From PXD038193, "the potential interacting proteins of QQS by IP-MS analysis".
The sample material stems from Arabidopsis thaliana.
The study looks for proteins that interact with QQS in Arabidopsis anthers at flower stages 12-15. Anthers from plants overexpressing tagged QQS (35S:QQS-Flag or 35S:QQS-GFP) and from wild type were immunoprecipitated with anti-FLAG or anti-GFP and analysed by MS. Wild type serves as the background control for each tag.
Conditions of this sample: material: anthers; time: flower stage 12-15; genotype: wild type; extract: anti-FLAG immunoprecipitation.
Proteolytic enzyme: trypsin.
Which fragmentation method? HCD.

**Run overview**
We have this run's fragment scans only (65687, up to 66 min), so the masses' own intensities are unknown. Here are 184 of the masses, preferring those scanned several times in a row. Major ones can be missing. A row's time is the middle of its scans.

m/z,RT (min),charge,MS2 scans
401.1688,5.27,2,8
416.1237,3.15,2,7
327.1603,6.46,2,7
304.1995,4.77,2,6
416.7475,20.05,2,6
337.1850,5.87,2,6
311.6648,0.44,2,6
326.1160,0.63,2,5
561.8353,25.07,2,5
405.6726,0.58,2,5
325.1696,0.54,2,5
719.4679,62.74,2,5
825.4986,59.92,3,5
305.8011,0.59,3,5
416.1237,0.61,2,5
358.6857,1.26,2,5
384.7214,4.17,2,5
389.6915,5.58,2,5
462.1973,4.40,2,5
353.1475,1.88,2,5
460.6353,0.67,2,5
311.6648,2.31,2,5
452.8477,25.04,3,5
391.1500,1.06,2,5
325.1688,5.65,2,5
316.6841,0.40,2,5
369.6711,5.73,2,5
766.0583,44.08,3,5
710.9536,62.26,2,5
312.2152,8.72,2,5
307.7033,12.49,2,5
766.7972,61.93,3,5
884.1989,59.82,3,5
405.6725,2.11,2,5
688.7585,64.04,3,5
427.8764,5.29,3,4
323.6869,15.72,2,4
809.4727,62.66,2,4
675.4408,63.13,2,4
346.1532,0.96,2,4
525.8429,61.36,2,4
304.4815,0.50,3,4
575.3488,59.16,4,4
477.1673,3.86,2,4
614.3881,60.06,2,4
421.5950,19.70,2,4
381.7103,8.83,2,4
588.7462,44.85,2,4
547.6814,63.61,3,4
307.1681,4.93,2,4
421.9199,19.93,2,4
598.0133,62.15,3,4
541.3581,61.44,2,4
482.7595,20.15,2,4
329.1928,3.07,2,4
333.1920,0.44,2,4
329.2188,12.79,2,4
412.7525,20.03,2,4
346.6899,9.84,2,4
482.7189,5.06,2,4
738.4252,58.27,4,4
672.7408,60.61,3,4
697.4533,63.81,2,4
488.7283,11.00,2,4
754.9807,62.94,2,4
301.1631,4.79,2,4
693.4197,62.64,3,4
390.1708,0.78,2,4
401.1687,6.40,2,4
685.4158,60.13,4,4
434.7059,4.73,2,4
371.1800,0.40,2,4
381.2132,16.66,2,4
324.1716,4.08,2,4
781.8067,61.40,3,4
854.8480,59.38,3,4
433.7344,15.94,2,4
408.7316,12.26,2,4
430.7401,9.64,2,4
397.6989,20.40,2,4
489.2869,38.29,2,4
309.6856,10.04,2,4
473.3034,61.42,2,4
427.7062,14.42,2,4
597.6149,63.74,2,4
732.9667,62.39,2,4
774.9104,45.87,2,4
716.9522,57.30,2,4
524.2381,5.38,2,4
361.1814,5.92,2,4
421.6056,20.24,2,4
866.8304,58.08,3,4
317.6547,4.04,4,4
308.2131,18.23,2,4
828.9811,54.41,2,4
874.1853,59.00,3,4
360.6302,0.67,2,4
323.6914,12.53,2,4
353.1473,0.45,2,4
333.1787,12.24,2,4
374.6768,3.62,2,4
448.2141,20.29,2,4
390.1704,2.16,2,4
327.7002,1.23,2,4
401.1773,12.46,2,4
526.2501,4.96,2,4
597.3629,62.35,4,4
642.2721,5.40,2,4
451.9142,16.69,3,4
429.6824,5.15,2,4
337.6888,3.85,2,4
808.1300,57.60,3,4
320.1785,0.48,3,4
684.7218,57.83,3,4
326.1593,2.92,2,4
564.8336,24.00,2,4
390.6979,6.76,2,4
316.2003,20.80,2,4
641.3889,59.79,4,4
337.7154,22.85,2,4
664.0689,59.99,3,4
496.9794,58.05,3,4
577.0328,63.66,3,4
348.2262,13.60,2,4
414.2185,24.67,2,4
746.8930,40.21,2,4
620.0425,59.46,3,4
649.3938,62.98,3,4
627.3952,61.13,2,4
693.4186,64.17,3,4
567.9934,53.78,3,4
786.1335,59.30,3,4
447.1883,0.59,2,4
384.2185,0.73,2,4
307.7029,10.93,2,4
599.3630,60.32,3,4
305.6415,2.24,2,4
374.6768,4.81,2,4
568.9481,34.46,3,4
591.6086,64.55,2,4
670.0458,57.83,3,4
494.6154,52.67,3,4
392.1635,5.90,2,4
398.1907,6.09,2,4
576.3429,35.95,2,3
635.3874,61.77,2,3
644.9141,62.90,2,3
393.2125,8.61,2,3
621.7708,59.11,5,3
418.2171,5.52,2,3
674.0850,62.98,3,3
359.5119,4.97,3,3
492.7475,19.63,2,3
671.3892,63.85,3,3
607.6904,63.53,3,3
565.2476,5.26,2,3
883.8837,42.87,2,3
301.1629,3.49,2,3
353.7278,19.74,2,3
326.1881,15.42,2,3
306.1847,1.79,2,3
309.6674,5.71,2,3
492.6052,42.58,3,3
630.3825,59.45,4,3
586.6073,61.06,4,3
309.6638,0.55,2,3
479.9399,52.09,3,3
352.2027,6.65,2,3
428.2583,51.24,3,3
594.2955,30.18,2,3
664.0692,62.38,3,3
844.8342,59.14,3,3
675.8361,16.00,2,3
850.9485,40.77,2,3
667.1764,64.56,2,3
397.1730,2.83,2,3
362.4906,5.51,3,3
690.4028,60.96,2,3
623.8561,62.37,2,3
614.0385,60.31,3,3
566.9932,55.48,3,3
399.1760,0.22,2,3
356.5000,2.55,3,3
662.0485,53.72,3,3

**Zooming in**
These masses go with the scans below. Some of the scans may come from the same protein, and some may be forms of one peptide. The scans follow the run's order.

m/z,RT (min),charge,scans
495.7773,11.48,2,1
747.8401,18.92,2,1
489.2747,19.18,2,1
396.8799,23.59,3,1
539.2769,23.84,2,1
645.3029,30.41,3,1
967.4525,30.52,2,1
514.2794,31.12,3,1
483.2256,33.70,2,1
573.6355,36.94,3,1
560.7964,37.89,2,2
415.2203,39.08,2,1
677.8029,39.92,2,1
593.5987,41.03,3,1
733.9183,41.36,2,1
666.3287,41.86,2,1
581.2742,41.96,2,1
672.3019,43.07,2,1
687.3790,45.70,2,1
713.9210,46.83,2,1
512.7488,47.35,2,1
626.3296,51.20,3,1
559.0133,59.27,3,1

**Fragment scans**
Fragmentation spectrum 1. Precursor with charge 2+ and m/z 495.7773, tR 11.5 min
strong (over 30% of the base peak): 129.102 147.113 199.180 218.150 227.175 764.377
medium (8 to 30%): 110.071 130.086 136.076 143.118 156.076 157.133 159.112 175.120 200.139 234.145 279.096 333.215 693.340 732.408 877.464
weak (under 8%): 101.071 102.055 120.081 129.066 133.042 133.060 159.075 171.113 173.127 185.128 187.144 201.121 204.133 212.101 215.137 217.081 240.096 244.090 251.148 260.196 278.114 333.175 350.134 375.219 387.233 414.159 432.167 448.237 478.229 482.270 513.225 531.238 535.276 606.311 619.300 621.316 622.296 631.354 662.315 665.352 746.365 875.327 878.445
Suggested sequence: IIASASDVSK
Conf.: high
Ion assignments: y1-H2O 129.102; y1-NH3 130.086; y1 147.113; internal IA-CO 157.133; internal AS 159.075; internal IA 185.128; a2 199.180; b2 227.175; y2 234.145; y3 333.215; y4 448.237; y5 535.276; y6 606.311; y7 693.340; y8-H2O 746.365; y8 764.377; y9 877.464

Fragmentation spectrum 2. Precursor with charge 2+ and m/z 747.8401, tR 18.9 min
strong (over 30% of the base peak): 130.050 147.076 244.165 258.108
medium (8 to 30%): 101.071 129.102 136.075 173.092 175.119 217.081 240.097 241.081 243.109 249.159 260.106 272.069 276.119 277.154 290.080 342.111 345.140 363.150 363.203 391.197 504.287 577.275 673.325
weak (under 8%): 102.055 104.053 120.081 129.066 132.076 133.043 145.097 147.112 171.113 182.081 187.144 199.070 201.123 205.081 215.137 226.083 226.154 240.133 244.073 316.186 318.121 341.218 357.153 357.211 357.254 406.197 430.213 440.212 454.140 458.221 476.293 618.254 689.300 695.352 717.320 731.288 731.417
Suggested sequence: VAMQSAEASGSLSEQ
Conf.: fairly high
Ion assignments: imm Q 101.071; imm E 102.055; imm M 104.053; y1-H2O 129.066; y1-NH3 130.050; y1 147.076; b2 171.113; y2-H2O 258.108; y2 276.119; y3-H2O 345.140; y3 363.150; b4 430.213; y4-H2O 458.221; b7 717.320

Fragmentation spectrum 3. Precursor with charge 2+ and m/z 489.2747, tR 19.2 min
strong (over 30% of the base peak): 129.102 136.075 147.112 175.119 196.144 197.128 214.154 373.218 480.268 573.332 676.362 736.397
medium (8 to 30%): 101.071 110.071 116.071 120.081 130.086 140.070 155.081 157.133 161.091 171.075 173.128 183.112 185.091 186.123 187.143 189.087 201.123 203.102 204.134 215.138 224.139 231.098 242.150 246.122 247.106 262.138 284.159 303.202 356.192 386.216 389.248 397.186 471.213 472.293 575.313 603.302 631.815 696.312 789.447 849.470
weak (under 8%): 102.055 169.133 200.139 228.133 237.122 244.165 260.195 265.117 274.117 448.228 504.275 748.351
Suggested sequence: QLYTVPTR
Conf.: high
Ion assignments: a1 101.071; imm Y 136.075; internal VP-CO 169.133; internal TV-CO 173.128; y1 175.119; internal TV-H2O 183.112; internal VP 197.128; internal TV 201.123; a2 214.154; b2-H2O 224.139; y4-NH3(2+) 228.133; internal YT-CO 237.122; b2 242.150; internal YT-H2O 247.106; internal YT 265.117; y3-NH3 356.192; y3 373.218; y4 472.293; precursor-H2O(2+) 480.268; y5 573.332; y6 736.397; y7 849.470

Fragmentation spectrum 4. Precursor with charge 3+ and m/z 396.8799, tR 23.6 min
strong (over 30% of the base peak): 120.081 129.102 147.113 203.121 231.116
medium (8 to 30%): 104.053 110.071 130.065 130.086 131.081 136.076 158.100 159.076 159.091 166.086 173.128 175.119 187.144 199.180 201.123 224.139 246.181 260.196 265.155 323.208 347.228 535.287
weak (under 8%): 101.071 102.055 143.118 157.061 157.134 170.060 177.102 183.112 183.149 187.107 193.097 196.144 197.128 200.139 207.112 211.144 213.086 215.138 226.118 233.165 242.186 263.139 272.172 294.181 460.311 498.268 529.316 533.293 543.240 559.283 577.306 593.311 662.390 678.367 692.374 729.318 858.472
Suggested sequence: SDKPDWITVK
Conf.: high
Ion assignments: y1-H2O 129.102; y1-NH3 130.086; y1 147.113; imm W 159.091; b3(2+) 166.086; y2 246.181; y3 347.228; y4 460.311; b5 543.240; b6 729.318; y7 858.472

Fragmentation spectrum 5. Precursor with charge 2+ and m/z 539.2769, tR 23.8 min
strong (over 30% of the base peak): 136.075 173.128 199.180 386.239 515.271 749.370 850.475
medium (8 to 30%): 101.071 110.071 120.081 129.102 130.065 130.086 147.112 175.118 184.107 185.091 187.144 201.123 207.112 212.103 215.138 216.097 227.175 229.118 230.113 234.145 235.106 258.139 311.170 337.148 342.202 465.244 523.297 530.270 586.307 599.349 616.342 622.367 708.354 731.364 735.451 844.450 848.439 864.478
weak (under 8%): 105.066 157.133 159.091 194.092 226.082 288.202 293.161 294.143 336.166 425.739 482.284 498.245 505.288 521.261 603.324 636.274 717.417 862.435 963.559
Suggested sequence: QTVYAPGWR
Conf.: high
Ion assignments: a1 101.071; imm Y 136.075; imm W 159.091; y1 175.118; b2-H2O 212.103; b2 230.113; y4(2+) 258.139; b3-H2O 311.170; y4-NH3 498.245; y4 515.271; precursor-H2O(2+) 530.270; y5 586.307; y6 749.370; y7 848.439

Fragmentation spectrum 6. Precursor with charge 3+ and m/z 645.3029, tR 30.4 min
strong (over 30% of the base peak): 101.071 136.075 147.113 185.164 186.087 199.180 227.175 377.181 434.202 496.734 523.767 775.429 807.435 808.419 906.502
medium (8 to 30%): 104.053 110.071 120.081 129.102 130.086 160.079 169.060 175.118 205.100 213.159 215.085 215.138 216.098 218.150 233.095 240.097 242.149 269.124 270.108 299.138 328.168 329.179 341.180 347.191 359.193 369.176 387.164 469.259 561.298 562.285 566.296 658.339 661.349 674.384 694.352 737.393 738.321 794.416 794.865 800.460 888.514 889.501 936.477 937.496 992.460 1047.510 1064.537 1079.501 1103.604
Suggested sequence: MTIISDSC[Carbamidomethyl]HSGGLIDEAK
Conf.: fairly high
Ion assignments: imm M 104.053; imm H 110.071; y1-H2O 129.102; y1-NH3 130.086; y1 147.113; a2 205.100; b2-H2O 215.085; y2 218.150; b2 233.095; b3-H2O 328.168; y3-H2O 329.179; y3 347.191; y14(2+) 738.321; y15(2+) 794.865
Another precursor seems to contribute: GQSQLTISDIAR (2+, m/z 644.85): y1 175.118; b2 186.087; y5 561.298; y6 674.384; y7 775.429; y8 888.514; y10 1103.604

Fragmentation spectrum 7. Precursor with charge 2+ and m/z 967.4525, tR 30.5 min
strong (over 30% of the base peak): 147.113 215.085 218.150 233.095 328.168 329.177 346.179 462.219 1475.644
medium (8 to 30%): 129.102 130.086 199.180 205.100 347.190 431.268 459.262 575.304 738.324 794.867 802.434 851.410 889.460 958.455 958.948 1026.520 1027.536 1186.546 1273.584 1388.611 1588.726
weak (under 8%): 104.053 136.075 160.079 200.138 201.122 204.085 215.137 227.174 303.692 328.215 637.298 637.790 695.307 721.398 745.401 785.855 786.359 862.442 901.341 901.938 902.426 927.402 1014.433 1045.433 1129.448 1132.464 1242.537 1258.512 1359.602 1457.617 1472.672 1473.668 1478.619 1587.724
Same neutral mass as scan 6, in a different charge state and at about the same time. The peaks in common include scan 6's b2, y1, y2, y3, y14(2+) and y15(2+).
Suggested sequence: MTIISDSC[Carbamidomethyl]HSGGLIDEAK
Conf.: high
Ion assignments: imm M 104.053; y1-H2O 129.102; y1-NH3 130.086; y1 147.113; internal II-CO 199.180; y2-H2O 200.138; y2-NH3 201.122; a2 205.100; b2-H2O 215.085; internal TI 215.137; y2 218.150; internal II 227.174; b2 233.095; b3-H2O 328.168; y3-H2O 329.177; b3 346.179; y3 347.190; a4 431.268; b4 459.262; y4 462.219; y5 575.304; y12(2+) 637.298; y14(2+) 738.324; y7 745.401; y15-H2O(2+) 785.855; y15-NH3(2+) 786.359; y15(2+) 794.867; y8 802.434; y16(2+) 851.410; y9 889.460; y17(2+) 901.938; precursor-H2O(2+) 958.455; precursor-NH3(2+) 958.948; y10 1026.520; b9 1045.433; b10 1132.464; y11 1186.546; y12 1273.584; b13 1359.602; y13 1388.611; y14-H2O 1457.617; b14 1472.672; b14 iso1 1473.668; y14 1475.644; b15 1587.724; y15 1588.726

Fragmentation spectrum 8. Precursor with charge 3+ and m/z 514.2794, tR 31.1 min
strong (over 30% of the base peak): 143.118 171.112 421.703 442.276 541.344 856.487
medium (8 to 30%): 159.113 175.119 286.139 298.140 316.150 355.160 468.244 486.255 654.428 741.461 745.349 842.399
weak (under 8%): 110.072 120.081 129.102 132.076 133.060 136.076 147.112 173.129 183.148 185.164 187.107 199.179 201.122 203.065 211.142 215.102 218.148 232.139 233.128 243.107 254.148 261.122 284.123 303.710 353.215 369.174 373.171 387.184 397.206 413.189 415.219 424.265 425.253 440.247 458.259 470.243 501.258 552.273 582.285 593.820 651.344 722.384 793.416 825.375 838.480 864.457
Suggested sequence: NQLLAHAAAVDVYR
Conf.: medium
Ion assignments: imm H 110.072; imm Y 136.076; y1 175.119; b2 243.107; y9(2+) 501.258; y4 552.273; b12-NH3(2+) 593.820; y5 651.344; y6 722.384; y7 793.416; y8 864.457

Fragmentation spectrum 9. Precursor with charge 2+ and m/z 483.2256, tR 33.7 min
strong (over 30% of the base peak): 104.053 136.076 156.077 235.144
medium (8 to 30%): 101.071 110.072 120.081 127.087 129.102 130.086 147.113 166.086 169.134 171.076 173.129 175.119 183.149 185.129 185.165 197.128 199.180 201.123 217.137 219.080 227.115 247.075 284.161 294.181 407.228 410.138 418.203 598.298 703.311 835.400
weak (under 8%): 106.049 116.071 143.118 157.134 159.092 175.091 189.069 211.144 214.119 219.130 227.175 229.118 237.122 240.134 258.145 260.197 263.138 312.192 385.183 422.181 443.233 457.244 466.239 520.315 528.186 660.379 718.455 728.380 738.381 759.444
Suggested sequence: none found

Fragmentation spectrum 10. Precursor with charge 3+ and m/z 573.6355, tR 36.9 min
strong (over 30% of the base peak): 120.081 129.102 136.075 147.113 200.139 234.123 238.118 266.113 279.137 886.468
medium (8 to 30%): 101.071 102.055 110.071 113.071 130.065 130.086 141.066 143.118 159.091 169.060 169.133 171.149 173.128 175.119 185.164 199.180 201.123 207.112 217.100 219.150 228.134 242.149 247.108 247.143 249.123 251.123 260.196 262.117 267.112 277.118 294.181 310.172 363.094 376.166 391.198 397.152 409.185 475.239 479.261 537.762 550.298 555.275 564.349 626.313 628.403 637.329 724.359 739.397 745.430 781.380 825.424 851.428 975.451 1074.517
Suggested sequence: IQEHFLGLGSSAGQFK
Conf.: high
Ion assignments: imm Q 101.071; imm E 102.055; imm H 110.071; imm F 120.081; y1-H2O 129.102; y1-NH3 130.086; y1 147.113; internal GLG 228.134; b2 242.149; y2 294.181; y8(2+) 391.198; y4 479.261; y5 550.298; y6 637.329; y7 724.359; y8 781.380; b7 825.424
Another precursor seems to contribute: NFFLAGSYTK (2+, m/z 574.29): b2 262.117; b3 409.185; y5 555.275; y6 626.313; y7 739.397; y8 886.468

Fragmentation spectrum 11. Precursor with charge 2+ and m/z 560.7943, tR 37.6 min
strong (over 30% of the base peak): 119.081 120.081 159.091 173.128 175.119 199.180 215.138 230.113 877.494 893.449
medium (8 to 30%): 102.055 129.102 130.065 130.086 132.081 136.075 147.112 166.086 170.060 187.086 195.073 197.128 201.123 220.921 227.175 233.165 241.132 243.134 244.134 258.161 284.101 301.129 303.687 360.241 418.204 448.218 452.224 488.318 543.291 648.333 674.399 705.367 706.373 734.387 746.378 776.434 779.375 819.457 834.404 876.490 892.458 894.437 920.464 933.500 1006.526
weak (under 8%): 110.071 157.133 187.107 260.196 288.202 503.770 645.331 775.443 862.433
Suggested sequence: SLWNTC[Carbamidomethyl]LVK
Conf.: low
Ion assignments: y1-H2O 129.102; y1-NH3 130.086; y1 147.112; imm W 159.091; a2 173.128; b2 201.123; y7-NH3(2+) 452.224; y6 734.387; y7 920.464

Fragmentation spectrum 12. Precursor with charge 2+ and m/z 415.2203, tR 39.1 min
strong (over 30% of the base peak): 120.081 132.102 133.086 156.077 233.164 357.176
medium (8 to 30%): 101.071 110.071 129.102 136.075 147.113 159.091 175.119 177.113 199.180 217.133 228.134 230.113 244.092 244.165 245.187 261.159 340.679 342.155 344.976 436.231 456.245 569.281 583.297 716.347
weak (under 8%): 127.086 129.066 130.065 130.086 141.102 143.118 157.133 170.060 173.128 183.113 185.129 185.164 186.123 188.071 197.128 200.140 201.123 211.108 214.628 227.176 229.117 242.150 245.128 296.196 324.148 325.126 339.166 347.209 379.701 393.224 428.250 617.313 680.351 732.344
Suggested sequence: GFHIGGNK
Conf.: fairly high
Ion assignments: imm H 110.071; imm F 120.081; y1-H2O 129.102; y1-NH3 130.086; y1 147.113; internal IGG 228.134; y2 261.159; b3-H2O 324.148; b3 342.155; b6 569.281

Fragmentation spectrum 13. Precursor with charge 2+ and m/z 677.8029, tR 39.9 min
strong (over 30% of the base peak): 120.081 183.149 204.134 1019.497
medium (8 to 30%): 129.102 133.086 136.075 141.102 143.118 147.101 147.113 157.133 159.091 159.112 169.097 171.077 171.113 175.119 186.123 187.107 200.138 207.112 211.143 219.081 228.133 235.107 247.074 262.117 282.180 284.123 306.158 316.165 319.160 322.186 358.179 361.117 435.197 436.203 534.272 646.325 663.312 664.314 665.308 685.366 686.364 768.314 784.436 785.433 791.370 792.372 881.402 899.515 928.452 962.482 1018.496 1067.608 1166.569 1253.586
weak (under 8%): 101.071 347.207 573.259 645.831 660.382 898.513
Suggested sequence: DMNLITDDDFR
Conf.: fairly high
Ion assignments: imm F 120.081; y1 175.119; a2 219.081; b2 247.074; y2 322.186; b3 361.117; y6 768.314; y7 881.402

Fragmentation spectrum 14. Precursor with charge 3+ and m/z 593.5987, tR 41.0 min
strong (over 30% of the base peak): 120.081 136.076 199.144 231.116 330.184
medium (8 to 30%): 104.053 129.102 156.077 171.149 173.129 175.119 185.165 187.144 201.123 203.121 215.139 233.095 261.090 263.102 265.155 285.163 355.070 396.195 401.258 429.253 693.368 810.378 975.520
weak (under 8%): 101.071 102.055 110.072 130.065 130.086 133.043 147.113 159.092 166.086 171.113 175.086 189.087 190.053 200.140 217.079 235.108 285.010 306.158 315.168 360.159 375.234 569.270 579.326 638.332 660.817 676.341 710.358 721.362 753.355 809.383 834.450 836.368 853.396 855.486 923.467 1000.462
Suggested sequence: SLGDNYEFC[Carbamidomethyl]NGFTVR
Conf.: high
Ion assignments: imm E 102.055; imm F 120.081; imm C(cam) 133.043; imm Y 136.076; a2 173.129; y1 175.119; b2 201.123; y3 375.234; y5 579.326; y6-NH3 676.341; y6 693.368; y7-NH3 836.368; y7 853.396; y8 1000.462

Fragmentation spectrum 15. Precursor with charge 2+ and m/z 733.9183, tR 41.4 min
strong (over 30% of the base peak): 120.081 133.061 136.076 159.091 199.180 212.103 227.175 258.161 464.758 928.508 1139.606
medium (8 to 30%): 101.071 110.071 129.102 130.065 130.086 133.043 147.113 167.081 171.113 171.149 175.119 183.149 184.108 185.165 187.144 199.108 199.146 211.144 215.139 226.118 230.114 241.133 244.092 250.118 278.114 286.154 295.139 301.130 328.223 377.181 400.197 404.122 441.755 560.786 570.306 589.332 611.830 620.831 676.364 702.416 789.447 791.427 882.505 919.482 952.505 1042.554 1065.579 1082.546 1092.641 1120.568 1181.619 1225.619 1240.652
Suggested sequence: LLTPNPELAETIR
Conf.: high
Ion assignments: y1 175.119; a2 199.180; b2 227.175; b3 328.223; y8(2+) 464.758; y10(2+) 570.306; y5 589.332; y11-H2O(2+) 611.830; y11(2+) 620.831; y6 702.416; y8 928.508; y9 1042.554; y10 1139.606; y11 1240.652

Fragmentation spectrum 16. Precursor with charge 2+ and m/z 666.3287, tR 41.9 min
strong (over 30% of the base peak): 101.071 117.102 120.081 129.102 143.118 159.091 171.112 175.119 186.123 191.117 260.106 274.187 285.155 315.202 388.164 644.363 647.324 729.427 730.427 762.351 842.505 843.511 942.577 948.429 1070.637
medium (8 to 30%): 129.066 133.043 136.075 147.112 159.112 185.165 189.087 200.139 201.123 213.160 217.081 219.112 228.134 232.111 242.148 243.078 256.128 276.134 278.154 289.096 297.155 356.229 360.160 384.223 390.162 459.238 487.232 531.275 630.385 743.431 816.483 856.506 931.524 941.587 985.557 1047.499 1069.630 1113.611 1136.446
Suggested sequence: GLNVWDSFTHR
Conf.: high
Ion assignments: imm F 120.081; a2 143.118; imm W 159.091; b2 171.112; y1 175.119; b3 285.155; a4 356.229; b4 384.223; y5 647.324; y6 762.351; y7 948.429; y8 1047.499
Another precursor seems to contribute: AFGAELVLTDPAK (2+, m/z 666.36): y1 147.112; b2 219.112; b3 276.134; y3 315.202; y5 531.275; y6 644.363; y7 743.431; y9 985.557; y11 1113.611

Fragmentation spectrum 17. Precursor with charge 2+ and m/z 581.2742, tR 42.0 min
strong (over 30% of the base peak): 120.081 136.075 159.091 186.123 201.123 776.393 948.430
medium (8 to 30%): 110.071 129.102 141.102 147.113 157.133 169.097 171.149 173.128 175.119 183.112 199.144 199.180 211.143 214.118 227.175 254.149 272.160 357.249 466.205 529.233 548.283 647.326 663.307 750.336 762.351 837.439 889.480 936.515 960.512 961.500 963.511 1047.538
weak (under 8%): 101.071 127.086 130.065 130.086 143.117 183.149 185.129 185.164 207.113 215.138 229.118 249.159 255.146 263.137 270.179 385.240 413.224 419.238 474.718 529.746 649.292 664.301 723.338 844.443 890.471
Relative to scan 16, the neutral mass is about 170.11 Da lighter. The peaks in common include scan 16's y1, y5, y6 and y7. Shifted by that mass: that scan's b4 to 214.118 (b2 here).
Suggested sequence: NVWDSFTHR
Conf.: high
Ion assignments: imm H 110.071; imm F 120.081; imm W 159.091; y1 175.119; a2 186.123; b2 214.118; y3 413.224; y7-NH3(2+) 466.205; y7(2+) 474.718; y5 647.326; y6 762.351; y7 948.430

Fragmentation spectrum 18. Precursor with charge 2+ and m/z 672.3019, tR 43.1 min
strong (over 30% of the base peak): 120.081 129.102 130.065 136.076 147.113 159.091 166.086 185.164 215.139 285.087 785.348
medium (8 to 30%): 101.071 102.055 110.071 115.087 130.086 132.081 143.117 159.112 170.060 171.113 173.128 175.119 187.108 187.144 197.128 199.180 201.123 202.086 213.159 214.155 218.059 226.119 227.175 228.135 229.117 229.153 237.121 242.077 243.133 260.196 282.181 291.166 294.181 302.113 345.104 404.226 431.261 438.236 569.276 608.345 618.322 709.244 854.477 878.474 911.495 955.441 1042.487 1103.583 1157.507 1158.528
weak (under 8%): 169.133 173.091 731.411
Suggested sequence: WDSGISEMFGSK
Conf.: high
Ion assignments: imm E 102.055; imm F 120.081; y1-H2O 129.102; y1-NH3 130.086; y1 147.113; imm W 159.091; y3 291.166; b2 302.113; y4 438.236; y5 569.276; y7 785.348; y10 1042.487; y11 1157.507

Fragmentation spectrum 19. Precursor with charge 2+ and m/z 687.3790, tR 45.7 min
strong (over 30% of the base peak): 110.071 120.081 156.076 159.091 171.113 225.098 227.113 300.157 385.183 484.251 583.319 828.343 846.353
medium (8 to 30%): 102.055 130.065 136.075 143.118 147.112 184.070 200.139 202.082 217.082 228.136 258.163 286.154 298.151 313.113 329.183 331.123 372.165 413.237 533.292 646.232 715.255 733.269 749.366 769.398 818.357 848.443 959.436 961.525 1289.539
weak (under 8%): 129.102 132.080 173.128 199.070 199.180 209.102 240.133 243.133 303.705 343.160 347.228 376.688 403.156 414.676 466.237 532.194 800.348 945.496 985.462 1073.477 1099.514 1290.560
Suggested sequence: GLELLVSEGESIK
Conf.: high
Ion assignments: imm E 102.055; y1-H2O 129.102; a2 143.118; y1 147.112; b2 171.113; b3 300.157; y3 347.228; b4 413.237; y5 533.292; y7 749.366; y8 848.443; y9 961.525

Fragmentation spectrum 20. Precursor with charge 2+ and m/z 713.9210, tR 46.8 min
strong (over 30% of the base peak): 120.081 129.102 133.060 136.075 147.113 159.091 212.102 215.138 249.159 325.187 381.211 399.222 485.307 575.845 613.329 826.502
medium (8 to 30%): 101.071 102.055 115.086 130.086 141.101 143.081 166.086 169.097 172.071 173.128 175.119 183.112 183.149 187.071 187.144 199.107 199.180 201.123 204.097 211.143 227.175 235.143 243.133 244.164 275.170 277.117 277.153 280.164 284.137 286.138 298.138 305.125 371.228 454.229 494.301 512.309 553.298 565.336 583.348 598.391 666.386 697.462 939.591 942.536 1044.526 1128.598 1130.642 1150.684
Suggested sequence: IYPNIEVIPIQK
Conf.: high
Ion assignments: imm Q 101.071; imm E 102.055; y1-H2O 129.102; y1-NH3 130.086; imm Y 136.075; y1 147.113; a2 249.159; y2 275.170; b2 277.153; internal PNI 325.187; y3-NH3 371.228; internal PNIE 454.229; y4 485.307; internal PNIEV 553.298; y10(2+) 575.845; y5 598.391; y6 697.462; y7 826.502; y8 939.591; b8 942.536; y10 1150.684

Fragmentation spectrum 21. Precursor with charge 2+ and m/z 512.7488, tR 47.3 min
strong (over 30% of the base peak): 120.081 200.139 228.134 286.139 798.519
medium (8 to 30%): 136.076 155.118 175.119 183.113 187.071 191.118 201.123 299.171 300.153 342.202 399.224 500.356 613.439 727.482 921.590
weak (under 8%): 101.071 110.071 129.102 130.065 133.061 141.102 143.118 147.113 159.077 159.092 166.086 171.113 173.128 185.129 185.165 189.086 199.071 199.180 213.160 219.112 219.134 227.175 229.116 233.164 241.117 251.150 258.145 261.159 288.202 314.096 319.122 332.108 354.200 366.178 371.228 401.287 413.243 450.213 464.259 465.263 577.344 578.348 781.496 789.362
Suggested sequence: not identified

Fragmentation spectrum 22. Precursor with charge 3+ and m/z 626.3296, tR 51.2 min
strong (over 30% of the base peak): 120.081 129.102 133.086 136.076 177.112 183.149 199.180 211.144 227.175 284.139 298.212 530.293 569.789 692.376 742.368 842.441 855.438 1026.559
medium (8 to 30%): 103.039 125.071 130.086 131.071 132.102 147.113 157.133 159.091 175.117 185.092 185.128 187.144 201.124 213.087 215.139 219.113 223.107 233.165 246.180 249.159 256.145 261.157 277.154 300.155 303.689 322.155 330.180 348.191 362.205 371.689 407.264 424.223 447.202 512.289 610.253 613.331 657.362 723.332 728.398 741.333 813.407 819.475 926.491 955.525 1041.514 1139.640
Suggested sequence: YSEITFPILAPDPATNK
Conf.: high
Ion assignments: imm F 120.081; y1-H2O 129.102; y1-NH3 130.086; imm Y 136.076; y1 147.113; a2 223.107; y2 261.157; internal ILA 298.212; y3 362.205; y7(2+) 371.689; y5-H2O 512.289; y5 530.293; b6-H2O 723.332; y7 742.368; y8 813.407; y9 926.491

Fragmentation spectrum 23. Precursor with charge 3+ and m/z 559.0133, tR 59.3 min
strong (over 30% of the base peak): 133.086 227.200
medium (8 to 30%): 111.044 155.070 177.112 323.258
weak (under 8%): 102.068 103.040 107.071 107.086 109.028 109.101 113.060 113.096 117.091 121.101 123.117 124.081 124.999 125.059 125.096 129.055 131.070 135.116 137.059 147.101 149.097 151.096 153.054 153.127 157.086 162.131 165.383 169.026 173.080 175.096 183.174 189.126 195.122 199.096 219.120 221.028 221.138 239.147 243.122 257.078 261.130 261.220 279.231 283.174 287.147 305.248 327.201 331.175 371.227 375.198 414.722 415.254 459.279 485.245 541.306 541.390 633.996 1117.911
Suggested sequence: unidentified

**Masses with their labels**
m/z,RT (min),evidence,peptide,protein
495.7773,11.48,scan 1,IIASASDVSK,ASD1
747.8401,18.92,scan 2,VAMQSAEASGSLSEQ,At4g08520
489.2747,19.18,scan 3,QLYTVPTR,TGG1 (or a close relative)
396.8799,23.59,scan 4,SDKPDWITVK,RPA1A
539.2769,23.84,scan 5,QTVYAPGWR,FT (or a close relative)
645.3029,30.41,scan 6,MTIISDSC[Carbamidomethyl]HSGGLIDEAK,AMC4
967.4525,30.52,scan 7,MTIISDSC[Carbamidomethyl]HSGGLIDEAK,AMC4
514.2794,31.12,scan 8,NQLLAHAAAVDVYR (uncertain),"TGG1, if the peptide is right"
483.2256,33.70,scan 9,unknown,-
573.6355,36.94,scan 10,IQEHFLGLGSSAGQFK,JAR1
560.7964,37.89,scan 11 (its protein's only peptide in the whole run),SLWNTC[Carbamidomethyl]LVK (only a guess),"T8L23.22, if the peptide is right (rests on one peptide)"
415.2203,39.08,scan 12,GFHIGGNK,AMC4
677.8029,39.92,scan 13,DMNLITDDDFR,AMC4 (or a close relative)
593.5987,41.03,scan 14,SLGDNYEFC[Carbamidomethyl]NGFTVR,TGG1
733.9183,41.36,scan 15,LLTPNPELAETIR,JAR1
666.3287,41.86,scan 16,GLNVWDSFTHR,TGG1
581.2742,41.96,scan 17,NVWDSFTHR,TGG1
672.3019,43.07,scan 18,WDSGISEMFGSK,Uncharacterized protein (A0MEM9)
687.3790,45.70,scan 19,GLELLVSEGESIK,petA
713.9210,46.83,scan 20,IYPNIEVIPIQK,CAD1
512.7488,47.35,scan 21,unknown,-
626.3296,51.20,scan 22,YSEITFPILAPDPATNK,petA
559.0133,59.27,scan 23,unknown,-

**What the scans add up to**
- Scans 3, 14, 16 and 17: 4 peptides of Myrosinase 1 (TGG1, P37702). These scans cover residues 65-75, 205-212 and 469-483 of its 541 residues. 1 of the peptides could also come from a close relative. Scan 8 may belong here too.
- Scans 6, 7, 12 and 13: 3 peptides of Metacaspase-4 (AMC4, O64517). These scans cover residues 110-120, 132-149 and 191-198 of its 418 residues. 1 of the peptides could also come from a close relative.
- Scans 10 and 15: 2 peptides of Jasmonoyl--L-amino acid synthetase JAR1 (JAR1, Q9SKE2). These scans cover residues 266-278 and 531-546 of its 575 residues.
- Scans 19 and 22: 2 peptides of Cytochrome f (petA, P56771). These scans cover residues 158-174 and 245-257 of its 320 residues.